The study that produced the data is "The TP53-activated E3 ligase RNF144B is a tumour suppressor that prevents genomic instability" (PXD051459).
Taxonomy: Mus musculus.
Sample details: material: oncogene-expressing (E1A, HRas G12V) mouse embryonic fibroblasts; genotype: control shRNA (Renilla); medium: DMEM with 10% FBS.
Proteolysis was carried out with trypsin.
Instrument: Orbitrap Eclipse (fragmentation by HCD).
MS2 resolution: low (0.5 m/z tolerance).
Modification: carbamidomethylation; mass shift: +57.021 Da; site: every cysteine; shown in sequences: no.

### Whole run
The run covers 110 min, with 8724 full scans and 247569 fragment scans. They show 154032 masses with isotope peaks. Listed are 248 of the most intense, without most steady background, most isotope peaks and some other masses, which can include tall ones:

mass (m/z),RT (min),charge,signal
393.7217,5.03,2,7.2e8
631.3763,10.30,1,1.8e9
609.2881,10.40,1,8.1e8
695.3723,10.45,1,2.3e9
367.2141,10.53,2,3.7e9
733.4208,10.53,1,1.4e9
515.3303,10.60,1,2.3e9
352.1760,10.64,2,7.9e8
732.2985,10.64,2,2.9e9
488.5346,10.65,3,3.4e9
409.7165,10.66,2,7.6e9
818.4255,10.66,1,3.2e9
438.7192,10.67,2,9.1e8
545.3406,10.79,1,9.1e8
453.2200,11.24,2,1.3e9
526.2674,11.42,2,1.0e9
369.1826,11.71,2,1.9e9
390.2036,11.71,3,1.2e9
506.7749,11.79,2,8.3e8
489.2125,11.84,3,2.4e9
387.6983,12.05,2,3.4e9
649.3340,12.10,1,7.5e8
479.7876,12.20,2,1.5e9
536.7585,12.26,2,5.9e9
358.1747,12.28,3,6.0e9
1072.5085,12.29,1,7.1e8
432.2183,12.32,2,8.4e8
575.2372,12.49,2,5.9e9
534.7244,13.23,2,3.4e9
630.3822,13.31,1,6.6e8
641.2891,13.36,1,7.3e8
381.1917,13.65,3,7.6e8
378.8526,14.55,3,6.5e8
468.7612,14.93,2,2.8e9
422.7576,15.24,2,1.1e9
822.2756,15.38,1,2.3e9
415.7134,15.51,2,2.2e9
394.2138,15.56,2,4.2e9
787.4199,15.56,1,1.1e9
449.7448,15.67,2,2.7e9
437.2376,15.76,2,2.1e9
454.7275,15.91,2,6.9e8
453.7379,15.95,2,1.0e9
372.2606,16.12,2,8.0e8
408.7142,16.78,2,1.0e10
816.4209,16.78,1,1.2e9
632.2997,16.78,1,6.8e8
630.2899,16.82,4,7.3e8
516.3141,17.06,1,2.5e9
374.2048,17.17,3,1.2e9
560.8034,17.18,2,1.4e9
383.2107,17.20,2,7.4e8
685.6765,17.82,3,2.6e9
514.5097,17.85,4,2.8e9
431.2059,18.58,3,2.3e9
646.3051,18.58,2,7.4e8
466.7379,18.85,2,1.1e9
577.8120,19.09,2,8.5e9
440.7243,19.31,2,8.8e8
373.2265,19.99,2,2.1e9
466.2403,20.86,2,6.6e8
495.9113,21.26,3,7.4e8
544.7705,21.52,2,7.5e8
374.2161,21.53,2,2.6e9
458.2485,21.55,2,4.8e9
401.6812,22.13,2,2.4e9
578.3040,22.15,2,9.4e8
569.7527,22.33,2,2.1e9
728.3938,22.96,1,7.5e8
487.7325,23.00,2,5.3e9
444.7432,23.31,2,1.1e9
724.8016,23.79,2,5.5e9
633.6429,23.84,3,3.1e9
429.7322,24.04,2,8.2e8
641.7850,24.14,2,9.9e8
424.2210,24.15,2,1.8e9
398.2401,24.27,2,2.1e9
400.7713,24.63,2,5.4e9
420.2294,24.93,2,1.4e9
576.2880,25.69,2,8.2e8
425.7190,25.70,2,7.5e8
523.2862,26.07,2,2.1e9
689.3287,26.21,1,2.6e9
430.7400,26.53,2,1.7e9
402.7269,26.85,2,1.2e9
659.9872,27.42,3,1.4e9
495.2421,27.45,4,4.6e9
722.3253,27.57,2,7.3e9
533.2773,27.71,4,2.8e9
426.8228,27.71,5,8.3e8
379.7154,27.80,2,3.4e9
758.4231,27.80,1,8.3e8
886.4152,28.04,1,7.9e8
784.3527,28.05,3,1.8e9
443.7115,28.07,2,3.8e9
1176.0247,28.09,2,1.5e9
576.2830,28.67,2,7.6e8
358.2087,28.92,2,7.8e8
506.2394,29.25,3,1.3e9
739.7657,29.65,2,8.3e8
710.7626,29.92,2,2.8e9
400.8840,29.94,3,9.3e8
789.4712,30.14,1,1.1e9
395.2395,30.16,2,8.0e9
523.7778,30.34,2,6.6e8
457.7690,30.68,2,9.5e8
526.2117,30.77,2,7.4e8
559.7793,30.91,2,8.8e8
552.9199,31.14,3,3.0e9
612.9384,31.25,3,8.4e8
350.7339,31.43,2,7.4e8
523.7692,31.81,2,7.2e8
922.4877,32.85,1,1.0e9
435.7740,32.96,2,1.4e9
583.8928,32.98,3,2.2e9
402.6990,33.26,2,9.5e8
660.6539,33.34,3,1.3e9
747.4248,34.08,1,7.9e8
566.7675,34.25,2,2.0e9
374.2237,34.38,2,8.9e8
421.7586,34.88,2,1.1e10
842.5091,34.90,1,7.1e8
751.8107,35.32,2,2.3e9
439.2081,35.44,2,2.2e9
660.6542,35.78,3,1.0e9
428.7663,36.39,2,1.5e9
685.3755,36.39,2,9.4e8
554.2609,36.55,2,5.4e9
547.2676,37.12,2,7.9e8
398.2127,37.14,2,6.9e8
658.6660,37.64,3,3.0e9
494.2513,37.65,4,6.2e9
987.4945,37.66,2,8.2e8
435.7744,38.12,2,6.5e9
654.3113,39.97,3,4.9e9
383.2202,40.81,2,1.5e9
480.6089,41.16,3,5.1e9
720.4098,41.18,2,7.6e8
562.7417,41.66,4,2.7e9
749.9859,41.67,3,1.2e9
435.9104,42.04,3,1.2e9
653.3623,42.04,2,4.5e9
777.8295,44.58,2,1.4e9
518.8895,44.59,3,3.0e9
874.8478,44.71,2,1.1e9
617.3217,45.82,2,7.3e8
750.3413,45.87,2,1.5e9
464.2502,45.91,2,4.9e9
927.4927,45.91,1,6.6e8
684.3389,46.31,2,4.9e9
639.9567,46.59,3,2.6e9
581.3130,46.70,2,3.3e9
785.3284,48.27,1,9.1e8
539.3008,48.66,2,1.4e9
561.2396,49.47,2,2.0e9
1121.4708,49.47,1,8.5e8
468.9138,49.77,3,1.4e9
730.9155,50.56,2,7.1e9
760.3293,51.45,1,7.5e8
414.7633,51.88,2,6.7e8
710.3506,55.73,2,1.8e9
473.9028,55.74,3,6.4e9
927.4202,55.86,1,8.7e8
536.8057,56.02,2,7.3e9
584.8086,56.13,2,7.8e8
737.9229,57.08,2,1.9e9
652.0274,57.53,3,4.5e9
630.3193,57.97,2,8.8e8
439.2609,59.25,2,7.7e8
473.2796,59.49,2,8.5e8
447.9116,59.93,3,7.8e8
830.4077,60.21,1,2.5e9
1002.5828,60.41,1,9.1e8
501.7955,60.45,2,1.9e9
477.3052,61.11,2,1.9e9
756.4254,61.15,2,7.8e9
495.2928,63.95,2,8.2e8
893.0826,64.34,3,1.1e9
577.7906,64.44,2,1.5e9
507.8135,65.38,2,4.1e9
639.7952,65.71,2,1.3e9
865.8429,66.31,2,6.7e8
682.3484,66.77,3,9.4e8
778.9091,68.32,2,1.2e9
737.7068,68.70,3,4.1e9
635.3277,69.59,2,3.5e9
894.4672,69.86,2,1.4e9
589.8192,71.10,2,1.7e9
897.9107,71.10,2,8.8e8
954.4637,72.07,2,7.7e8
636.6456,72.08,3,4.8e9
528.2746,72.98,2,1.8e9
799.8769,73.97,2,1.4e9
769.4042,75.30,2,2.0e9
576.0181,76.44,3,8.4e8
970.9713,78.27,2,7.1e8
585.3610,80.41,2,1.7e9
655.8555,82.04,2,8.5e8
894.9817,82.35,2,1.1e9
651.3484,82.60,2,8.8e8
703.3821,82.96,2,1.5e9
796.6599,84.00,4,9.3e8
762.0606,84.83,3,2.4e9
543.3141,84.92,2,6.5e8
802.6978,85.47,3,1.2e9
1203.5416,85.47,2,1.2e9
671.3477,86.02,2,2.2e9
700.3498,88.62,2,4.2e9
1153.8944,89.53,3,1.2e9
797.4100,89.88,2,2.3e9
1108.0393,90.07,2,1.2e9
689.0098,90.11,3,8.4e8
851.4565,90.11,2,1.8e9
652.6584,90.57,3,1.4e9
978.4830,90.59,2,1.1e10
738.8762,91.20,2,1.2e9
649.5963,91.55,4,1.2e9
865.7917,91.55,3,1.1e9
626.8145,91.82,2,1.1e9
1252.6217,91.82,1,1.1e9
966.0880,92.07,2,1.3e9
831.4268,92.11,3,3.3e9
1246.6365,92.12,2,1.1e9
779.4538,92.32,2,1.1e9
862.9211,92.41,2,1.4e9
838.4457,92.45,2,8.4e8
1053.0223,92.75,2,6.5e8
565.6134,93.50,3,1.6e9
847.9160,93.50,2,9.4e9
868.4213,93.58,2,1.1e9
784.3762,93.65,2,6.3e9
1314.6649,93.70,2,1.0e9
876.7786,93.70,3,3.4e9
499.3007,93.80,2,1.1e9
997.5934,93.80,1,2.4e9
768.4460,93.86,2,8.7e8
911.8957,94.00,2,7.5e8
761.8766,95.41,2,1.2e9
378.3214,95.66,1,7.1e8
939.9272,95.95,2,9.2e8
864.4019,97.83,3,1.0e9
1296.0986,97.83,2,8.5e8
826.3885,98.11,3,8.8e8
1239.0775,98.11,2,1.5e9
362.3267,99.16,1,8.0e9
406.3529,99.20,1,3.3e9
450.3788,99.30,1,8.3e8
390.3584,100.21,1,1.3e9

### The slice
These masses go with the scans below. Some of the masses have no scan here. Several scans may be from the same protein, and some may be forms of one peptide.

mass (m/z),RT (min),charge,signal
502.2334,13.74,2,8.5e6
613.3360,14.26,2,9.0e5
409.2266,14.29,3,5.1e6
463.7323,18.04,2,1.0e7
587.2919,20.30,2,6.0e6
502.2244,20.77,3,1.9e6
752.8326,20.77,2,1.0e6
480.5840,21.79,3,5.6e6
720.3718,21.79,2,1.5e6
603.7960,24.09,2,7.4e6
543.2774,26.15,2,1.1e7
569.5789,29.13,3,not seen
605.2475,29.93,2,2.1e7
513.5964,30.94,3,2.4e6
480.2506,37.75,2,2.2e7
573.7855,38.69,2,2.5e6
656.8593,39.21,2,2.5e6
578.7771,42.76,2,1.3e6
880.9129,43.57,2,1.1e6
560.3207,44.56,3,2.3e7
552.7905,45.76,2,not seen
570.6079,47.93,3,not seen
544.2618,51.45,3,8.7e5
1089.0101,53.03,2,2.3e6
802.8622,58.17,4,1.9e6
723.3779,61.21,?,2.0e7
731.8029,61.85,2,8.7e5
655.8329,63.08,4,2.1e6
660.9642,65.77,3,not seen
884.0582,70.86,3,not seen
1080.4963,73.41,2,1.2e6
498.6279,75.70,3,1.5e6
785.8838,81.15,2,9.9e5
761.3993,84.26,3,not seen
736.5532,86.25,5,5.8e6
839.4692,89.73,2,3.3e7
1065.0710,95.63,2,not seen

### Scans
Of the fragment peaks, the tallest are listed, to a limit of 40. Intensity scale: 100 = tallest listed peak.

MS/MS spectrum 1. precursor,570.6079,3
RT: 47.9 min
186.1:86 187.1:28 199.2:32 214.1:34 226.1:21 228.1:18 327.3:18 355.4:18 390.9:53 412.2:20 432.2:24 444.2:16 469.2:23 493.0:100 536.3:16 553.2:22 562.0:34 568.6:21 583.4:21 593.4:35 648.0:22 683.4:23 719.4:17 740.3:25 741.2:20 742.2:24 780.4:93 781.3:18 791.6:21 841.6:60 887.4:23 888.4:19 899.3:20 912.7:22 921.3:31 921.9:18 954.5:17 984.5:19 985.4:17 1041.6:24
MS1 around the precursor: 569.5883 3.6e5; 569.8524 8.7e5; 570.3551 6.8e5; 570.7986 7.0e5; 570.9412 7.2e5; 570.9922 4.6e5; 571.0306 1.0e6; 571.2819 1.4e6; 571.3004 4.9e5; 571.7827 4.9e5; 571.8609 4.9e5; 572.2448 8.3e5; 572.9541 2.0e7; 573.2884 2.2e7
Candidate peptides:
#1 VQPQWSPPAGTEPCR - fairly confident, 90%
Labelled peaks:
- b2, 228.1
- b7^2, 412.2
- y3, 432.2
- y8^2, 444.2
- y9^2, 493.0
- y10^2, 536.3
- y6, 719.4
- y13^2, 742.2
- y8, 887.4
- y9, 984.5

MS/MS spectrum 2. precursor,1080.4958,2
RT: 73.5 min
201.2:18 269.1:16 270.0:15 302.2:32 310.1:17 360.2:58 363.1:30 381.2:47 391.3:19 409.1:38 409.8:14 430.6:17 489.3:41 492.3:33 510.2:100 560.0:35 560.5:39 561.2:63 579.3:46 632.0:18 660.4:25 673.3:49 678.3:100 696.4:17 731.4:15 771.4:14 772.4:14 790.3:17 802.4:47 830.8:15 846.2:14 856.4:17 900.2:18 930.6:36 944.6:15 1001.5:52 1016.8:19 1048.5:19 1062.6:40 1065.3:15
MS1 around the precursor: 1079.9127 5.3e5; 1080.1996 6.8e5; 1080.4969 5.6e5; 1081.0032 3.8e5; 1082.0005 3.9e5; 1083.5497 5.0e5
Candidate peptides:
#1 [Gln->pyro-Glu]-QPTVTSVCSESAQELAEGQR - confident, 99%
Labelled peaks:
- b3, 310.1
- y3, 360.2
- a4, 381.2
- b4-H2O, 391.3
- b4, 409.1
- y4, 489.3
- b5-H2O, 492.3
- b5, 510.2
- y5, 560.5
- b6-H2O, 579.3
- y6, 673.3
- b7-H2O, 678.3
- b7, 696.4
- y7, 802.4
- b8, 856.4
- y8, 930.6
- y9, 1001.5

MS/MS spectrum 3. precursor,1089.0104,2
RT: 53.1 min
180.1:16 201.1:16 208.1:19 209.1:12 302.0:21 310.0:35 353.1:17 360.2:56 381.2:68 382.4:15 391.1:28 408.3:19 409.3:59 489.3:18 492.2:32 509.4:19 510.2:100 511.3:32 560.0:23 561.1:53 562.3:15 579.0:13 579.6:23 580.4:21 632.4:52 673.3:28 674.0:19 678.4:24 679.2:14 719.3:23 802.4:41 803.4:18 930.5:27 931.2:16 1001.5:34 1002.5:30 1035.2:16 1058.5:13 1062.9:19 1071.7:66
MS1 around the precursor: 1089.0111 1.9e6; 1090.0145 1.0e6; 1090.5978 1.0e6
Against scan 2, this peptide measures about 17.03 Da heavier. The peaks in common include scan 2's y3, y4, y6, y7, y8 and y9.
Candidate peptides:
#1 QPTVTSVCSESAQELAEGQR - fairly confident, 90%
Labelled peaks:
- b2-H2O, 208.1
- b3-NH3, 310.0
- y3, 360.2
- b4-H2O, 408.3
- b4-NH3, 409.3
- y4, 489.3
- b5-H2O, 509.4
- b5-NH3, 510.2
- b5-NH3 iso1, 511.3
- y6, 673.3
- y7, 802.4
- y7 iso1, 803.4
- y8, 930.5
- y9, 1001.5

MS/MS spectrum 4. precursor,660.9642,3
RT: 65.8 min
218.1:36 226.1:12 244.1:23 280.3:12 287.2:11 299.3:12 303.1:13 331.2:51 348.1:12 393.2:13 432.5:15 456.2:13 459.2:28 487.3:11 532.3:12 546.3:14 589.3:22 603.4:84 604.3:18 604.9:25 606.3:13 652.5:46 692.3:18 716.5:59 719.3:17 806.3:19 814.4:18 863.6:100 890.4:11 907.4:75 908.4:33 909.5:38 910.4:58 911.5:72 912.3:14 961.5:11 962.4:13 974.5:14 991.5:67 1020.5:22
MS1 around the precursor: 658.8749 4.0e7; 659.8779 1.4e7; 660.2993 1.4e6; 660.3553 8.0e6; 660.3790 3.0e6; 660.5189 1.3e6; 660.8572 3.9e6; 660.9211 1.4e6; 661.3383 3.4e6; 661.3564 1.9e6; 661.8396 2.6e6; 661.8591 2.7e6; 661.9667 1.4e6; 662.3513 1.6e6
Candidate peptides:
#1 WEESGPQFITNCEEVR - fairly confident, 90%
Labelled peaks:
- b4 or y4, 532.3
- b5, 589.3
- y5, 692.3
- b12-H2O^2 or y12-H2O^2, 716.5
- y6, 806.3
- b7, 814.4
- y7-NH3, 890.4
- y7, 907.4
- y7 iso1, 908.4
- b8, 961.5
- y8, 1020.5

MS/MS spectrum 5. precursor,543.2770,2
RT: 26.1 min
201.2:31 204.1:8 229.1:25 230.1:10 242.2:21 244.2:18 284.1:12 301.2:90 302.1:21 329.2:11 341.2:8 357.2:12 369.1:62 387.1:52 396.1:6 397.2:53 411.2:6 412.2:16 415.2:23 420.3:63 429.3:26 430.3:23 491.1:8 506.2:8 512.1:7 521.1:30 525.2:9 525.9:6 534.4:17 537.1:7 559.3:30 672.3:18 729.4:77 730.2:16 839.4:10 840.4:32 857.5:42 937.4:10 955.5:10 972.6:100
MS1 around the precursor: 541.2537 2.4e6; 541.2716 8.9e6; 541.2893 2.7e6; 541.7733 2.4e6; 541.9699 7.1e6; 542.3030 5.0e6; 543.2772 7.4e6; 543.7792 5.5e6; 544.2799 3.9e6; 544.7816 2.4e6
Candidate peptides:
#1 IDQGLEEPGK - confident, 99%
Labelled peaks:
- a2, 201.2
- y2, 204.1
- b2, 229.1
- y3, 301.2
- a3, 329.2
- b3, 357.2
- b4-H2O, 396.1
- b4-NH3, 397.2
- y4-H2O, 412.2
- y8^2, 429.3
- y4, 430.3
- parent-H2O^2, 534.4
- y5, 559.3
- y6, 672.3
- y7, 729.4
- y7 iso1, 730.2
- y8-H2O, 839.4
- y8-NH3, 840.4
- y8, 857.5
- y9-NH3, 955.5
- y9, 972.6

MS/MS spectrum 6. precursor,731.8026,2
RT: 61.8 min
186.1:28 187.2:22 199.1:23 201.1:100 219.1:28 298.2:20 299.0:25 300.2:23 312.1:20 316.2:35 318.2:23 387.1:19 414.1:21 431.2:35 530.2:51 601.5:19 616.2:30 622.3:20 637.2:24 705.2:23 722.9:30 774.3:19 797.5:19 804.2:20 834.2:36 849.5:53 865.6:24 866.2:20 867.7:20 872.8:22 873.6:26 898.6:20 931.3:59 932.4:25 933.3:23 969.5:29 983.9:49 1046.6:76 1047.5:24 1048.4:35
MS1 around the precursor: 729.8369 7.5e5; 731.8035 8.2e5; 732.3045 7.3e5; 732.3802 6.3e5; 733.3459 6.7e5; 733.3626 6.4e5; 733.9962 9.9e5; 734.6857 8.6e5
Candidate peptides:
#1 WEDVVEDGEGQEA - confident, 99%
Labelled peaks:
- y2, 219.1
- b2-H2O, 298.2
- b2, 316.2
- y4-NH3, 387.1
- b3-NH3, 414.1
- b3, 431.2
- b4, 530.2
- y7, 705.2
- parent-H2O^2, 722.9
- y8, 834.2
- y9, 933.3

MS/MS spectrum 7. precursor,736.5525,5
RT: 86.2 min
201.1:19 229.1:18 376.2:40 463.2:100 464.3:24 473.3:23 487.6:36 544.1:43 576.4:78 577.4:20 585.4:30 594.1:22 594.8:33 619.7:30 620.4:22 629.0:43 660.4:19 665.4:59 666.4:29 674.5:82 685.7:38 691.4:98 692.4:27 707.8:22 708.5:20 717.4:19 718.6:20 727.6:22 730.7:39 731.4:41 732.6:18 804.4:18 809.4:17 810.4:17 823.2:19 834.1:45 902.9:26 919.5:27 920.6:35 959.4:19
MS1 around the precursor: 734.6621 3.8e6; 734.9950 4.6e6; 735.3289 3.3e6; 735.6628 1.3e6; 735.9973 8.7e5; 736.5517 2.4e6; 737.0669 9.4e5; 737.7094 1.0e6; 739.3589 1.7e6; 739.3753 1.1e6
Candidate peptides:
#1 TLHLQHNELTCIPEGFEHLSCLEDLDLSSNR via the M+1 peak - leaning, 75%
#2 TLHLQHN[Deamidated]ELTCIPEGFEHLSCLEDLDLSSNR - doubtful, 15%
Labelled peaks (best match):
- y3, 376.2
- y4, 463.2
- y4 iso1, 464.3
- b9^2, 544.1
- y5, 576.4
- y5 iso1, 577.4
- b11^2 or b17^3, 674.5
- y6, 691.4
- y6 iso1, 692.4
- y18^3, 707.8
- y7, 804.4
- y8, 919.5
- b23^3, 920.6

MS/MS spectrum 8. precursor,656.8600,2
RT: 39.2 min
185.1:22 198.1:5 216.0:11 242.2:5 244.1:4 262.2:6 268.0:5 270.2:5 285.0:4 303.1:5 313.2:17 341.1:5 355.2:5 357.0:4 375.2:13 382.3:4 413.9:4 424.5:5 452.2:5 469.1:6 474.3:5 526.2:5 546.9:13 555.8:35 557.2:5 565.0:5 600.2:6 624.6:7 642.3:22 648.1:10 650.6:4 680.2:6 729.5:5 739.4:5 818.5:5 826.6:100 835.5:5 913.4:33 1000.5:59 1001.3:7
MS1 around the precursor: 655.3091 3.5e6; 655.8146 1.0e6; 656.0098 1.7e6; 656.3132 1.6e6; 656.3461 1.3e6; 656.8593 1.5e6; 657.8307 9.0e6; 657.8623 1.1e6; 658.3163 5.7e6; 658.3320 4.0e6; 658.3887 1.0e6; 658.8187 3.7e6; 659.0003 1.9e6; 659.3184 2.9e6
Candidate peptides:
#1 ALQSSPSPAVLDK - confident, 99%
Labelled peaks:
- b2, 185.1
- y2-H2O, 244.1
- y2, 262.2
- b3, 313.2
- y3, 375.2
- b4-H2O, 382.3
- y8^2, 413.9
- y4, 474.3
- y11-H2O^2, 555.8
- y11^2, 565.0
- y6, 642.3
- parent-H2O^2, 648.1
- y7, 729.5
- y8, 826.6
- y9, 913.4
- y10, 1000.5

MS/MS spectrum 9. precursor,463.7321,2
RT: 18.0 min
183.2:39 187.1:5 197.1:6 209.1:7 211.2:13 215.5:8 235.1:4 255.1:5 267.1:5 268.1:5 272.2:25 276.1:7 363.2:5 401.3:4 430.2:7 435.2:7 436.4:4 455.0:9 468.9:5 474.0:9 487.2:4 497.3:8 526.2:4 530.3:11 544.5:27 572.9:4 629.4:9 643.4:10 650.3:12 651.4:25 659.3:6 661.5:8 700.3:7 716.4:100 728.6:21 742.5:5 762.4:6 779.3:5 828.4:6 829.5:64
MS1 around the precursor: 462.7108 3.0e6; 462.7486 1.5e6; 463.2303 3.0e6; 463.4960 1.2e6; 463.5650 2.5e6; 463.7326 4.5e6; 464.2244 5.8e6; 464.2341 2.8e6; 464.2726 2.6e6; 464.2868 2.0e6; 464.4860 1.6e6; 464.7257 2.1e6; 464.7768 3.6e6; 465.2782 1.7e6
Candidate peptides:
#1 PLGEEEPR - confident, 99%
Labelled peaks:
- a2, 183.2
- b2, 211.2
- y2-NH3, 255.1
- y2, 272.2
- y3, 401.3
- parent-H2O^2, 455.0
- b5, 526.2
- y4, 530.3
- y5, 659.3
- y6, 716.4
- y7, 829.5

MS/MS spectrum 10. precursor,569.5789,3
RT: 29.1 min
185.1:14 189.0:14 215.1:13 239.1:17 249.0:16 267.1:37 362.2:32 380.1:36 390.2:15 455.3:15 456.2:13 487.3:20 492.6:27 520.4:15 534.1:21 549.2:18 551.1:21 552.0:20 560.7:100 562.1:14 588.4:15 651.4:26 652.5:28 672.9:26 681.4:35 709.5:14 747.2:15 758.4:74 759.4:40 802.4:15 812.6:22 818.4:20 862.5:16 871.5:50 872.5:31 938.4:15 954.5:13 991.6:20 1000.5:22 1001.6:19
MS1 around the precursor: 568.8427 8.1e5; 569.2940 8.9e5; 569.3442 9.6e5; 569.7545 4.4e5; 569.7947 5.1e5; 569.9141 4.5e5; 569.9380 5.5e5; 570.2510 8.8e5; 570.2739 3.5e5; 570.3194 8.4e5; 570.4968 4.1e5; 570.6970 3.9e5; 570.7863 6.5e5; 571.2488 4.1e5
Candidate peptides:
#1 DSCSCLTAADVHSAGR - fairly confident, 90%
Labelled peaks:
- b2-H2O, 185.1
- y2-NH3, 215.1
- b6^2, 362.2
- y4, 390.2
- y10^2, 492.6
- y11^2, 549.2
- y13^2, 672.9
- y8, 812.6

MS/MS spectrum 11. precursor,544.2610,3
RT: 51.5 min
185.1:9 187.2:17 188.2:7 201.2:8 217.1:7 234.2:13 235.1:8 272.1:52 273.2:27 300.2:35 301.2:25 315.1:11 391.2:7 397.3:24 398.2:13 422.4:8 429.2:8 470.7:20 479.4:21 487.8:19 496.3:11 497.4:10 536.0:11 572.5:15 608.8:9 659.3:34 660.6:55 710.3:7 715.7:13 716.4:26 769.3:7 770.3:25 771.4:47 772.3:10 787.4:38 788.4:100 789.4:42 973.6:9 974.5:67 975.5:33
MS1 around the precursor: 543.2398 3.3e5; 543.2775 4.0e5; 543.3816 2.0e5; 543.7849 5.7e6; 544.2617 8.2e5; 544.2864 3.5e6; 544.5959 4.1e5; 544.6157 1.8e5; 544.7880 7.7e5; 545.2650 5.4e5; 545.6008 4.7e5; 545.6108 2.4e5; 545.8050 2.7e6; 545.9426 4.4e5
Candidate peptides:
#1 GPYHAMMAARGGGAGAR - leaning, 65%
#2 anything else - doubtful, 35%
Labelled peaks:
- b3-H2O, 300.2
- y10^2, 422.4
- y11^2, 487.8
- b11^2, 572.5
- b7-H2O, 770.3
- y16^2, 787.4
- b7, 788.4
- b7 iso1, 789.4
- y11, 974.5
- y11 iso1, 975.5

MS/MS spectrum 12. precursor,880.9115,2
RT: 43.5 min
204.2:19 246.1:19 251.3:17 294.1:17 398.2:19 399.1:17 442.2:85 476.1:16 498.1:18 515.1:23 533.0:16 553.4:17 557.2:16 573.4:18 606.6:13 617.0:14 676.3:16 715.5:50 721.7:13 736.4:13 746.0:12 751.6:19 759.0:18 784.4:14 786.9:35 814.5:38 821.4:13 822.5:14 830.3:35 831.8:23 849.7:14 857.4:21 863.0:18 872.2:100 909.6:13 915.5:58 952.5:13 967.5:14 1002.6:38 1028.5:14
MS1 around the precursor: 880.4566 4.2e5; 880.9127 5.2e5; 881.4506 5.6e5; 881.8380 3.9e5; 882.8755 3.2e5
Candidate peptides:
#1 TSN[Deamidated]GDGPESTVSADPVVK - fairly confident, 95%
Labelled peaks:
- y2, 246.1
- y4, 442.2
- b5, 476.1
- b6-H2O, 515.1
- b6, 533.0
- y5, 557.2
- y7, 715.5
- b8, 759.0
- y16^2, 786.9
- y8, 814.5
- y17^2, 830.3
- parent-H2O^2, 872.2
- y9, 915.5
- y10, 1002.6
- b11-H2O, 1028.5

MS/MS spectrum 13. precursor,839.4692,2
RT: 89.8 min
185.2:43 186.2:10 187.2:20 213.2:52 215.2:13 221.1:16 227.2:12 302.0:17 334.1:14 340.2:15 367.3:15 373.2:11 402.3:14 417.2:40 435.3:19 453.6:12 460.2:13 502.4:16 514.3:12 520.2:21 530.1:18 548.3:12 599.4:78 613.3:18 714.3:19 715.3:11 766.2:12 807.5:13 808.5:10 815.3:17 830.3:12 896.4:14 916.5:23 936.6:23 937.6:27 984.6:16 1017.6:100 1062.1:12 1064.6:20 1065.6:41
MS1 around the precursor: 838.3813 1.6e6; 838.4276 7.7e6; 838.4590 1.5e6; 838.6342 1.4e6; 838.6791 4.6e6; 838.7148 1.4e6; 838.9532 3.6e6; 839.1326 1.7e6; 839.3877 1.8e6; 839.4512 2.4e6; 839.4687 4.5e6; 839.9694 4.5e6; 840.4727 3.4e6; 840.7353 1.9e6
Candidate peptides:
#1 YGLTLLTTTDPELIK - confident, 99%
Labelled peaks:
- b2, 221.1
- b3, 334.1
- y3, 373.2
- b4-H2O, 417.2
- b4, 435.3
- y4, 502.4
- a5, 520.2
- b5, 548.3
- y5, 599.4
- y6, 714.3
- y6 iso1, 715.3
- y7, 815.3
- parent-H2O^2, 830.3
- y8, 916.5
- y9, 1017.6

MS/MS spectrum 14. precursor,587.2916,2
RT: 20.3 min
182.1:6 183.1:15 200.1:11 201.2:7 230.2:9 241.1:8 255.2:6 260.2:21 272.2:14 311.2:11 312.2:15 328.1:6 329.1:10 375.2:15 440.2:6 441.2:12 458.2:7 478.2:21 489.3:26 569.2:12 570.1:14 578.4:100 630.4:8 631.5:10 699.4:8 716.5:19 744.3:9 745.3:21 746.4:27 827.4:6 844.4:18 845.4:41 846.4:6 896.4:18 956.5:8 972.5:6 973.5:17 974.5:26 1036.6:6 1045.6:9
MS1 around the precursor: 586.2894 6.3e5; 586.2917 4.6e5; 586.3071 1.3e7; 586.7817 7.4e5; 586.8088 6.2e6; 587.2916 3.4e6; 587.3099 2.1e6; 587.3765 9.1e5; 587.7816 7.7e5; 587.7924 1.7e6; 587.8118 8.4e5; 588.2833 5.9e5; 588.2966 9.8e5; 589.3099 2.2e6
Candidate peptides:
#1 QAEEQVNDLK - confident, 99%
Labelled peaks:
- b2-H2O, 182.1
- b2-NH3, 183.1
- b2, 200.1
- y2, 260.2
- b3-H2O, 311.2
- b3-NH3, 312.2
- b3, 329.1
- y3, 375.2
- b4-H2O, 440.2
- b4-NH3, 441.2
- b4, 458.2
- y4, 489.3
- b5-NH3, 569.2
- parent-H2O^2, 578.4
- y6-NH3, 699.4
- y6, 716.5
- y7-H2O, 827.4
- y7, 845.4
- y7 iso1, 846.4
- b8-H2O, 896.4
- y8-H2O, 956.5
- y8, 974.5
- y9, 1045.6

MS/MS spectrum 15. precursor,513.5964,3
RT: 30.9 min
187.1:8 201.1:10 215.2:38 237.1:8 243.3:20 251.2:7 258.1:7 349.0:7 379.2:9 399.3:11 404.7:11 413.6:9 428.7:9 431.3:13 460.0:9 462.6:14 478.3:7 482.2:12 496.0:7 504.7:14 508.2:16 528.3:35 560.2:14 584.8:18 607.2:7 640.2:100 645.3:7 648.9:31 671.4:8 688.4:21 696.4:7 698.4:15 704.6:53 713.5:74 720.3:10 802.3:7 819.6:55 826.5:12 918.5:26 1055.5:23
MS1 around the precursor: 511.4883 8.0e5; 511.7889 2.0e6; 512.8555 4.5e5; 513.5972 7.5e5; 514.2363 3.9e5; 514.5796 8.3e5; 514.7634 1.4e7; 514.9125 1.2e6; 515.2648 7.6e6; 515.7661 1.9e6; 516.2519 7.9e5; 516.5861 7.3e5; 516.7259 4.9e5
Candidate peptides:
#1 LEQLHVMQEQQR - confident, 99%
Labelled peaks:
- a2, 215.2
- b2, 243.3
- y3, 431.3
- y7^2, 460.0
- y8^2, 528.3
- y4, 560.2
- y9^2, 584.8
- y10^2, 648.9
- y5-NH3, 671.4
- y5, 688.4
- y11-H2O^2, 704.6
- y11^2, 713.5
- b6, 720.3
- y6-NH3, 802.3
- y6, 819.6
- y7, 918.5
- y8, 1055.5

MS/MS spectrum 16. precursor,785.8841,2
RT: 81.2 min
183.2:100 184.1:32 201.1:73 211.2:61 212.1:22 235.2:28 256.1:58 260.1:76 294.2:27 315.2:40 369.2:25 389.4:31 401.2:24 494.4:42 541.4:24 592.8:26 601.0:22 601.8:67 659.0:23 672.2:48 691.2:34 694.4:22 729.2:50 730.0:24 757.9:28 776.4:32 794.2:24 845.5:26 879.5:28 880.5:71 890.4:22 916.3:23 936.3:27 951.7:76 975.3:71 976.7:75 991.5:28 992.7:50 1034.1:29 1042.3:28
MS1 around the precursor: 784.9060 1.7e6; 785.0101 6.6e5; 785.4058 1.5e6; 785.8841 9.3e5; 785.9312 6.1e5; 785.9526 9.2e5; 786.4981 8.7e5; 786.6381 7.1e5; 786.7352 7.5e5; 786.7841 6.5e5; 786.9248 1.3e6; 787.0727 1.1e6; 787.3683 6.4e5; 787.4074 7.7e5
Candidate peptides:
#1 SLMQCAGESISLFK - fairly confident, 90%
Labelled peaks:
- b2-H2O, 183.2
- b2, 201.1
- y2, 294.2
- y4, 494.4
- b6, 691.2
- y6, 694.4
- parent-H2O^2, 776.4
- y8, 880.5
- y9, 951.7

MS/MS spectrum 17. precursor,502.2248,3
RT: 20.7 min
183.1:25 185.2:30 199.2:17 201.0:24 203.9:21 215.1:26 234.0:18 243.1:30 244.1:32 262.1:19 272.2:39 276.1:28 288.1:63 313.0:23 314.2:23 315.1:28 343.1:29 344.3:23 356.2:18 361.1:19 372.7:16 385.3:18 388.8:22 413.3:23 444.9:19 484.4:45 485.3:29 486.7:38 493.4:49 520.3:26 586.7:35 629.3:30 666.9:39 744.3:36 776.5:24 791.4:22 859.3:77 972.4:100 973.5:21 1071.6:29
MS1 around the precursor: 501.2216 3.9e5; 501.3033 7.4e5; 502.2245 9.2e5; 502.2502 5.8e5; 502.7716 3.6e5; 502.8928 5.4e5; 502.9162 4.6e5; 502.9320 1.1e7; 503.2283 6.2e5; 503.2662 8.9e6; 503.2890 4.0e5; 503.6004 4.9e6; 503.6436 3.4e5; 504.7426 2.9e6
Candidate peptides:
#1 TACTVLDDSEHEK - confident, 99%
Labelled peaks:
- y2, 276.1
- y3, 413.3
- y11^3, 444.9
- y8^2, 486.7
- y10^2, 586.7
- y5, 629.3
- y11^2, 666.9
- y6, 744.3
- y7, 859.3
- y8, 972.4
- y8 iso1, 973.5
- y9, 1071.6

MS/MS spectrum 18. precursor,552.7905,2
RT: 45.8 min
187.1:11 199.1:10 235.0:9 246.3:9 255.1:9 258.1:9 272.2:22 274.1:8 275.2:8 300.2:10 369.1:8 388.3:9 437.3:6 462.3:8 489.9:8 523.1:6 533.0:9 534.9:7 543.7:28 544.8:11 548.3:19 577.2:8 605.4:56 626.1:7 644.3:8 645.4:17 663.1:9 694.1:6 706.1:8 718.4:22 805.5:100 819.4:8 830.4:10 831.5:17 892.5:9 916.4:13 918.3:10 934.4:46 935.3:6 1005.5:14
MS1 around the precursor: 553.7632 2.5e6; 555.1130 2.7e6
Candidate peptides:
#1 GLESLGCIQK - confident, 99%
Labelled peaks:
- y2-NH3, 258.1
- a3, 272.2
- y2, 275.2
- b3, 300.2
- b4-H2O, 369.1
- y3, 388.3
- parent-H2O^2, 543.7
- y4, 548.3
- y5, 605.4
- y6, 718.4
- y7, 805.5
- b8, 830.4
- y8-H2O, 916.4
- y8, 934.4
- y8 iso1, 935.3

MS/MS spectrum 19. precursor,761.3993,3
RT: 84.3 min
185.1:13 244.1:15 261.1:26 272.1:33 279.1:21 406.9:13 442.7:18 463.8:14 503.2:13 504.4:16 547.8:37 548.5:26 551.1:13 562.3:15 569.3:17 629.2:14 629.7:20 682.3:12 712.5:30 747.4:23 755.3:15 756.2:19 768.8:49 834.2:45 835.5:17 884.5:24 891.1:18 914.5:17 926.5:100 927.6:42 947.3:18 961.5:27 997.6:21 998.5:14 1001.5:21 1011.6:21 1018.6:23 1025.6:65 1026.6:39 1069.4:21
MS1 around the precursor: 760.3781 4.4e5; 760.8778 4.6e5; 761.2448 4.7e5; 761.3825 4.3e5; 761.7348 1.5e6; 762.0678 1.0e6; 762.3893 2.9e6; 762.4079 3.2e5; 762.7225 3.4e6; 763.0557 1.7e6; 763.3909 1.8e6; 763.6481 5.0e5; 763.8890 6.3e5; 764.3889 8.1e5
Candidate peptides:
#1 RDPVTLEDVYPIHMILENK - confident, 99%
Labelled peaks:
- b3^2, 185.1
- a2 or y2-NH3, 244.1
- y2, 261.1
- b2, 272.1
- y7^2, 442.7
- b8^2, 463.8
- y4, 503.2
- b9-H2O^2, 504.4
- y9^2, 547.8
- b5, 569.3
- y10^2, 629.7
- b6, 682.3
- y6, 747.4
- b13^2, 768.8
- b14^2, 834.2
- y7, 884.5
- b8, 926.5
- b8 iso1, 927.6
- b16^2, 947.3
- y8, 997.6
- y8 iso1, 998.5
- b17^2, 1011.6
- b9, 1025.6
- b9 iso1, 1026.6

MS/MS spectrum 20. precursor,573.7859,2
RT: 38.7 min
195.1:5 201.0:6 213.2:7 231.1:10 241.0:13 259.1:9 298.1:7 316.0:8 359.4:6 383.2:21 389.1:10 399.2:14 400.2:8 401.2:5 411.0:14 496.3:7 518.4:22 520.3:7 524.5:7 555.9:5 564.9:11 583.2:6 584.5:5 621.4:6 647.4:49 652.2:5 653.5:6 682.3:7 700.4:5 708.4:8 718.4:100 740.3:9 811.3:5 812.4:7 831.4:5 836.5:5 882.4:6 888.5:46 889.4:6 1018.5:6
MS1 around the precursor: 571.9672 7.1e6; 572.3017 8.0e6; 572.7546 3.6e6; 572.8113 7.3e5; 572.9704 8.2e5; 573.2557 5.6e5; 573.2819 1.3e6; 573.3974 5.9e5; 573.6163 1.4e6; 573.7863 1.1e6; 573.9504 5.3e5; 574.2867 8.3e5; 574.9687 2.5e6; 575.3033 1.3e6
Candidate peptides:
#1 EEGLAEETLR - confident, 99%
Labelled peaks:
- a2, 231.1
- b2-H2O, 241.0
- b2, 259.1
- b3-H2O, 298.1
- b3, 316.0
- y3, 389.1
- b4-H2O, 411.0
- y4, 518.4
- parent-H2O^2, 564.9
- y5, 647.4
- y6-H2O, 700.4
- y6, 718.4
- b7-H2O, 740.3
- y8, 888.5
- y8 iso1, 889.4

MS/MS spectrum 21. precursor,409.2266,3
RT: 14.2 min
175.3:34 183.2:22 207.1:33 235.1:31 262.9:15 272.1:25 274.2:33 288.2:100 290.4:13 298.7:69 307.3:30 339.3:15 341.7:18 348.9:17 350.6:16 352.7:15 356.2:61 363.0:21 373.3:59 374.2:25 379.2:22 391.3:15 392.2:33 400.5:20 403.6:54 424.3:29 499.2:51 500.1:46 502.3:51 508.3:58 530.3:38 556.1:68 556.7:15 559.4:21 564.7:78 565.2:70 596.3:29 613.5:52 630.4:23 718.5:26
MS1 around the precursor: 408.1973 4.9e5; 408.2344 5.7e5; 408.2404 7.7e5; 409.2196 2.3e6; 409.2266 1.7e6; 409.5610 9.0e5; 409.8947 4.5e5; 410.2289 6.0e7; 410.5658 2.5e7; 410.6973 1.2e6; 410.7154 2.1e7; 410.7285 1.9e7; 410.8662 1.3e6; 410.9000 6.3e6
Candidate peptides:
#1 PLRNDQEVVR - confident, 99%
Labelled peaks:
- a2, 183.2
- y2, 274.2
- b5^2, 298.7
- a3, 339.3
- b6^2, 363.0
- y3, 373.3
- parent-H2O^3, 403.6
- y4, 502.3
- y8^2, 508.3
- y9^2, 564.7
- b5, 596.3
- y5, 630.4

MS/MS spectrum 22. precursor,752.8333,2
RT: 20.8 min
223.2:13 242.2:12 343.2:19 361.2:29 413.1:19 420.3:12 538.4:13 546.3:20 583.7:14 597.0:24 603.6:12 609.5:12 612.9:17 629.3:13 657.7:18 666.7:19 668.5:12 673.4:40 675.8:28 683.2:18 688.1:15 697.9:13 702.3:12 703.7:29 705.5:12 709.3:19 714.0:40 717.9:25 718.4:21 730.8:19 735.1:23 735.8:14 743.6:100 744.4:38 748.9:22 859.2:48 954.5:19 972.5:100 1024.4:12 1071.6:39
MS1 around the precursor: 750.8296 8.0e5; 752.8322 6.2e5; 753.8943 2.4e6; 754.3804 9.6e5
Same neutral mass as scan 17, at another charge and at about the same time. The peaks in common include scan 17's y3, y5, y6, y7, y8 and y9.
Candidate peptides:
#1 TACTVLDDSEHEK - confident, 99%
Labelled peaks:
- y3, 413.1
- y5, 629.3
- y12^2, 702.3
- parent-H2O^2, 743.6
- y6, 744.4
- y7, 859.2
- y8-H2O, 954.5
- y8, 972.5
- y9, 1071.6

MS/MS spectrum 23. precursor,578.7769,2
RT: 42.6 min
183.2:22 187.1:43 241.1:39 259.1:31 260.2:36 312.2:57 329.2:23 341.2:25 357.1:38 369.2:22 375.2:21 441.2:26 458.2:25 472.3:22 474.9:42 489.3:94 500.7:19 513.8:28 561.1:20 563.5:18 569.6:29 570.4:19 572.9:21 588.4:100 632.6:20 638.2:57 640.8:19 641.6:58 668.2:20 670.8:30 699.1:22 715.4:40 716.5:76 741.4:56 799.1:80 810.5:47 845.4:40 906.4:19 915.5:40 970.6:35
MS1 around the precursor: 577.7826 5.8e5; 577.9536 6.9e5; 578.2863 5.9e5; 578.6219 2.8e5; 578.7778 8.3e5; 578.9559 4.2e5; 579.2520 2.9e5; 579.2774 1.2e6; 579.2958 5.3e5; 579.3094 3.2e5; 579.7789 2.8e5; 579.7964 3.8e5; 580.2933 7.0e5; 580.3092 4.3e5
Against scan 14, this peptide measures about 17.03 Da lighter. Shared peaks include that scan's y2, y3, y4, y6 and y7. Moved by the same mass: scan 14's b2 to 183.2, b3 to 312.2, b4 to 441.2.
Candidate peptides:
#1 [Gln->pyro-Glu]-QAEEQVNDLK - confident, 99%
Labelled peaks:
- b2, 183.2
- y2, 260.2
- b3, 312.2
- y3, 375.2
- b4, 441.2
- y4-NH3, 472.3
- y4, 489.3
- parent-H2O^2, 569.6
- y5, 588.4
- b6, 668.2
- y6, 716.5
- y7, 845.4

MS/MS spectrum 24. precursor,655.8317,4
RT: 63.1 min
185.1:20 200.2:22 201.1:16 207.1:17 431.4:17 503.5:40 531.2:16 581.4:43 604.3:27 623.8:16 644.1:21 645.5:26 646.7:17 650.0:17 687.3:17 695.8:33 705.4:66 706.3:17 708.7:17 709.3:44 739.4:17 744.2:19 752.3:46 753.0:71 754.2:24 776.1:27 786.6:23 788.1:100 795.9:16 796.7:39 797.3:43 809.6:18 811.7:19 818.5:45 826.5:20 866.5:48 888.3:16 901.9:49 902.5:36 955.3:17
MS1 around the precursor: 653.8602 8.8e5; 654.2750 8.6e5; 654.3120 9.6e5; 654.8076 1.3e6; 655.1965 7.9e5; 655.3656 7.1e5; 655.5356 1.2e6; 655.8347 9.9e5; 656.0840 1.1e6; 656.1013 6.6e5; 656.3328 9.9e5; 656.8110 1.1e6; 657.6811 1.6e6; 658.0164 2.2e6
Candidate peptides:
#1 ALGAADLMEHHSGSQSPLLTTGELGK - fairly confident, 90%
Labelled peaks:
- b2, 185.1
- y5, 503.5
- y6, 604.3
- y7, 705.4
- y7 iso1, 706.3
- b16^2, 797.3
- y8, 818.5
- b18^2, 901.9

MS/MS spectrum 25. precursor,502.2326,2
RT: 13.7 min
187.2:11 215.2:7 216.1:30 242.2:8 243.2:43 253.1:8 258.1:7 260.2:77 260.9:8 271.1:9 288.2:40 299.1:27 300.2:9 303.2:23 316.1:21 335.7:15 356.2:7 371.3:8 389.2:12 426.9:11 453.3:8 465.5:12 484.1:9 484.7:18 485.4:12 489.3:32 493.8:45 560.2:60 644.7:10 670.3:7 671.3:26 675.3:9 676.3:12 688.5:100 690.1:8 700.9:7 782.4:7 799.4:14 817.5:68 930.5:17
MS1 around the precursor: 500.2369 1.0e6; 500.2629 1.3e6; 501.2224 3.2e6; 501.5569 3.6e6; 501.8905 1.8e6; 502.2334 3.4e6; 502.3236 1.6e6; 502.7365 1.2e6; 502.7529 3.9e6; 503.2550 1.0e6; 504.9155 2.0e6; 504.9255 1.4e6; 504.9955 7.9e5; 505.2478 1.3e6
Candidate peptides:
#1 WEQAGEQR - confident, 99%
Labelled peaks:
- a2, 288.2
- y2, 303.2
- b2, 316.1
- y4, 489.3
- y5, 560.2
- y6-H2O, 670.3
- y6-NH3, 671.3
- y6, 688.5
- y7-H2O, 799.4
- y7, 817.5

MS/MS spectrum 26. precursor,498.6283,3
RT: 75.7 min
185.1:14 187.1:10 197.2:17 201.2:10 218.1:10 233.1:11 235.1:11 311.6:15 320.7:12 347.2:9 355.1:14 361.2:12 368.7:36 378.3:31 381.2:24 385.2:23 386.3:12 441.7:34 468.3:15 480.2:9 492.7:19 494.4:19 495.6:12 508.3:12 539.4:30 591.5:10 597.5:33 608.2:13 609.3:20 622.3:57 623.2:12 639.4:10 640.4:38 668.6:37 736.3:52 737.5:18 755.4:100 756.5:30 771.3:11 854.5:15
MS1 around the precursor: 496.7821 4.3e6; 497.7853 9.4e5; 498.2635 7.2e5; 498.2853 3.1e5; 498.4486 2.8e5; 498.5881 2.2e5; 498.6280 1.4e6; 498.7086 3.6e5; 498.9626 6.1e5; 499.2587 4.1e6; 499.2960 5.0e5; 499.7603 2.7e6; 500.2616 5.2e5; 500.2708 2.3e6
Candidate peptides:
#1 PGISLATVSAVLHTK - confident, 99%
Labelled peaks:
- b7^2, 320.7
- b4, 355.1
- b8-H2O^2, 361.2
- y7^2, 378.3
- y3, 385.2
- b5, 468.3
- parent-H2O^3, 492.7
- b6, 539.4
- y5, 597.5
- b7, 640.4
- y6, 668.6
- y7, 755.4
- y7 iso1, 756.5
- y8, 854.5

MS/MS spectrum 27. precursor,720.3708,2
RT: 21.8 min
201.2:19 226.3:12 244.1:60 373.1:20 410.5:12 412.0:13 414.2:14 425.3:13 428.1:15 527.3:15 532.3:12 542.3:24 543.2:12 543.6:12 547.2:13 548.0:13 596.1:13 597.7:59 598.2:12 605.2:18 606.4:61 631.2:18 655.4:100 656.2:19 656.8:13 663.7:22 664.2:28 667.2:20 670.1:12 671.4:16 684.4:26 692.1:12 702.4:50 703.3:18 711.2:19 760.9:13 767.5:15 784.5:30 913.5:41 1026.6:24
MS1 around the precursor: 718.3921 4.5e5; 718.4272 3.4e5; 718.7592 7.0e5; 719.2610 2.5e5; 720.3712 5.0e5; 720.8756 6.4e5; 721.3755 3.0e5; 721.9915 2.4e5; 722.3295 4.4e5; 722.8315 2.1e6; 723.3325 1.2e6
Against scan 5, the neutral mass is about 354.19 Da heavier. Shifted by that mass, divided by the ion's charge: scan 5's y3 to 655.4 (y6 here), y4 to 784.5 (y7 here), y5 to 913.5 (y8 here), y6 to 1026.6 (y9 here), y8^2 to 606.4 (y11^2 here).
Candidate peptides:
#1 IDQGLEEPGKEPK - confident, 99%
Labelled peaks:
- a2, 201.2
- y2, 244.1
- y3, 373.1
- b4, 414.2
- b5, 527.3
- y10^2, 542.3
- y11^2, 606.4
- y6, 655.4
- parent-H2O^2, 711.2
- y7, 784.5
- y8, 913.5
- y9, 1026.6

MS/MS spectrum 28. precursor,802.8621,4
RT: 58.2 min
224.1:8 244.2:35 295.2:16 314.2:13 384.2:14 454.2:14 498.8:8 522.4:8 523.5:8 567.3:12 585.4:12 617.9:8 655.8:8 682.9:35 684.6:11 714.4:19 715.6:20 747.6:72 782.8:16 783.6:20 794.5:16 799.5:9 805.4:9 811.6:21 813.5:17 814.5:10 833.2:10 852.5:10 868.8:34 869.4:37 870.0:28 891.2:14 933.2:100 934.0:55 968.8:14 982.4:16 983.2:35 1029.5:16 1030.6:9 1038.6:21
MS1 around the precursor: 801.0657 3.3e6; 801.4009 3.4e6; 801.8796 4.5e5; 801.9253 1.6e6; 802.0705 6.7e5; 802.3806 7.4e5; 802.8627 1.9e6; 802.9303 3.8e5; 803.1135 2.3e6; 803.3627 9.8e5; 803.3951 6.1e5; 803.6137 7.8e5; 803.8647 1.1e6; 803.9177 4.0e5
Candidate peptides:
#1 RTREEEEDSTMEAGDQVSEDTVEMPLPK - confident, 99%
Labelled peaks:
- y2, 244.2
- y4, 454.2
- b8^2, 523.5
- y5, 585.4
- b11^2, 682.9
- b18^3, 684.6
- y6, 714.4
- b12^2, 747.6
- b13^2, 782.8
- y14^2, 794.5
- b21^3, 799.5
- b14^2, 811.6
- y7, 813.5
- y7 iso1, 814.5
- b15^2, 869.4
- b16^2, 933.2
- b17^2, 982.4
- y9, 1029.5
- y9 iso1, 1030.6

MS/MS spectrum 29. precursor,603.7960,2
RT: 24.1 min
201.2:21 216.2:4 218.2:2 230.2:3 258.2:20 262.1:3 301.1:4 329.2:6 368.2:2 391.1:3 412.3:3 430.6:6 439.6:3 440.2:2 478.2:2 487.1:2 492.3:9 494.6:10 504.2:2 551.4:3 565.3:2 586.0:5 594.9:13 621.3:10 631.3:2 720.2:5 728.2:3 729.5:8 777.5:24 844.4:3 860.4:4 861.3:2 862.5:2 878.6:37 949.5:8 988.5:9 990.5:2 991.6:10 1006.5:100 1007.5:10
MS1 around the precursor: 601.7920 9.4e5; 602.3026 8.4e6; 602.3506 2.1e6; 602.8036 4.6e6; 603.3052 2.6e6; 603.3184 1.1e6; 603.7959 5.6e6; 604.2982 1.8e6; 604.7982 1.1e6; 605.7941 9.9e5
Candidate peptides:
#1 SLGATGVETEDK - confident, 99%
Labelled peaks:
- b2, 201.2
- a3, 230.2
- b3, 258.2
- y2, 262.1
- b4, 329.2
- y3, 391.1
- b5-H2O, 412.3
- b6, 487.1
- y4, 492.3
- parent-H2O^2, 594.9
- y5, 621.3
- y7, 777.5
- y8-H2O, 860.4
- y8-H2O iso1, 861.3
- y8, 878.6
- y9, 949.5
- y10-H2O, 988.5
- y10, 1006.5
- y10 iso1, 1007.5

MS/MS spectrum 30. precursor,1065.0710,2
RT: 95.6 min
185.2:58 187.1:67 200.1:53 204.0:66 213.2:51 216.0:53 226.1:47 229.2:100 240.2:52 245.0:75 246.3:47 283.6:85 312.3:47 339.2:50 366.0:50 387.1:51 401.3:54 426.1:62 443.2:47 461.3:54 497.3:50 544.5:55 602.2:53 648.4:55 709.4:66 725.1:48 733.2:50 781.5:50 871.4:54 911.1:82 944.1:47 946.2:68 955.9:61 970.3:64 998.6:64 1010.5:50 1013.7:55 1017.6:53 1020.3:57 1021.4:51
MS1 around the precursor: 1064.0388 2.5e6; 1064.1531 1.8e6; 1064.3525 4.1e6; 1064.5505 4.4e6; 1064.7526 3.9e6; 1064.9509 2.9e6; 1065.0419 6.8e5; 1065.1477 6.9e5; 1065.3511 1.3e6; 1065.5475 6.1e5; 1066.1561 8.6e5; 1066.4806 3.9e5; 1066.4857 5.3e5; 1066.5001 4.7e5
Candidate peptides: none found

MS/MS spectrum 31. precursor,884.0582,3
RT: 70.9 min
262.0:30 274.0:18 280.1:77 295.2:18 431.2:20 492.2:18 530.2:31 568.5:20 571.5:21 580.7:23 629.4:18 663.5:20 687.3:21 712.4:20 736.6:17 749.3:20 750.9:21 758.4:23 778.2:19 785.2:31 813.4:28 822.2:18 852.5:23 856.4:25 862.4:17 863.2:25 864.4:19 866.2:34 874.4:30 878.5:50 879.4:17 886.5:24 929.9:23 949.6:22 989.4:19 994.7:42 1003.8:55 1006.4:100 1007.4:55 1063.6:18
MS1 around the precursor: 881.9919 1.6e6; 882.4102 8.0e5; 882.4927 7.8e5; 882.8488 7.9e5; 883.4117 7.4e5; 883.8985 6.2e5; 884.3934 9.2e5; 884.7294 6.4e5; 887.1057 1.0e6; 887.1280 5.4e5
Against scan 29, this peptide measures about 1443.58 Da heavier. Recurring here: that scan's y2, y4, y8, y9 and y10.
Candidate peptides:
#1 WEDVVEDGEGQEASLGATGVETEDK - fairly confident, 90%
Labelled peaks:
- y2, 262.0
- b3, 431.2
- y4, 492.2
- b4, 530.2
- b5, 629.4
- b12^2, 687.3
- b6, 758.4
- y8, 878.5
- y8 iso1, 879.4
- y9, 949.6
- y10-NH3, 989.4
- y10, 1006.4
- y10 iso1, 1007.4

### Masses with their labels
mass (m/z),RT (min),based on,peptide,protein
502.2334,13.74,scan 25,WEQAGEQR,Nes
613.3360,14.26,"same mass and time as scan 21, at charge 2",PLRNDQEVVR,Nes
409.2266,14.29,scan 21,PLRNDQEVVR,Nes
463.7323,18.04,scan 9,PLGEEEPR,Nes
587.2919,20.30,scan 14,QAEEQVNDLK,Tpr
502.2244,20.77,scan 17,TACTVLDDSEHEK,Paat
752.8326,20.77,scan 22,TACTVLDDSEHEK,Paat
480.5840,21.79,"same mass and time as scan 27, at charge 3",IDQGLEEPGKEPK,Nes
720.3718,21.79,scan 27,IDQGLEEPGKEPK,Nes
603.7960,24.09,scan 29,SLGATGVETEDK,Nes
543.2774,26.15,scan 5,IDQGLEEPGK,Nes
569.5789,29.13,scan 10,DSCSCLTAADVHSAGR,Axl
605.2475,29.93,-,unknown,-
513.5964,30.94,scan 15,LEQLHVMQEQQR,Scyl2
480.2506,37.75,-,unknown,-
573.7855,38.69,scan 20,EEGLAEETLR,Washc4
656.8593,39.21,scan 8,ALQSSPSPAVLDK,Paat
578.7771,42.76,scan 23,[Gln->pyro-Glu]-QAEEQVNDLK,Tpr
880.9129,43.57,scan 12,TSN[Deamidated]GDGPESTVSADPVVK,Washc4
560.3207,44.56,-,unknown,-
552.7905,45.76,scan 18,GLESLGCIQK,Gtf3c1
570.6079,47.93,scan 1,VQPQWSPPAGTEPCR,Cars1
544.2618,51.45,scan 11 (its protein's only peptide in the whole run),GPYHAMMAARGGGAGAR (uncertain),"Asmt, if the peptide is right (rests on one peptide)"
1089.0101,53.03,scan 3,QPTVTSVCSESAQELAEGQR,Pdlim5
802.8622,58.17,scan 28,RTREEEEDSTMEAGDQVSEDTVEMPLPK,Tpr
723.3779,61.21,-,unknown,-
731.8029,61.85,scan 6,WEDVVEDGEGQEA,Nes
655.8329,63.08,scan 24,ALGAADLMEHHSGSQSPLLTTGELGK,Med1
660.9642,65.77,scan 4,WEESGPQFITNCEEVR,Mad2l1
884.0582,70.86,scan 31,WEDVVEDGEGQEASLGATGVETEDK,Nes
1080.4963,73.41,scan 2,[Gln->pyro-Glu]-QPTVTSVCSESAQELAEGQR,Pdlim5
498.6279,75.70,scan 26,PGISLATVSAVLHTK,Ints9
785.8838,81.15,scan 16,SLMQCAGESISLFK,Atm
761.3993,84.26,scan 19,RDPVTLEDVYPIHMILENK,Gtf3c1
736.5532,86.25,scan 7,TLHLQHNELTCIPEGFEHLSCLEDLDLSSNR via the M+1 peak (modification uncertain),Lrrc40
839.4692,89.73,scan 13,YGLTLLTTTDPELIK,Mad2l1
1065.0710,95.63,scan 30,unknown,-

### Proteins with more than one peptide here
- Scans 4 and 13: 2 peptides of Mitotic spindle assembly checkpoint protein MAD2A (Mad2l1, Q9Z1B5). These scans cover residues 49-63 and 167-182 of its 205 residues.
- Scans 5, 6, 9, 21, 25, 27, 29 and 31: 8 peptides of Nestin (Nes, Q6P5H2). These scans cover residues 608-615, 1074-1083, 1233-1257, 1390-1402 and 1568-1575 of its 1864 residues.
- Scans 8, 17 and 22: 2 peptides of ATPase PAAT (Paat, Q9D2Q3). These scans cover residues 115-127 and 239-251 of its 444 residues.
- Scans 12 and 20: 2 peptides of WASH complex subunit 4 (Washc4, Q3UMB9). These scans cover residues 959-968 and 1156-1173 of its 1173 residues.
- Scans 14, 23 and 28: 2 peptides of Nucleoprotein TPR (Tpr, F6ZDS4). These scans cover residues 1017-1026 and 1900-1927 of its 2431 residues.
- Scans 18 and 19: 2 peptides of General transcription factor 3C polypeptide 1 (Gtf3c1, Q8K284). These scans cover residues 89-107 and 2027-2036 of its 2101 residues.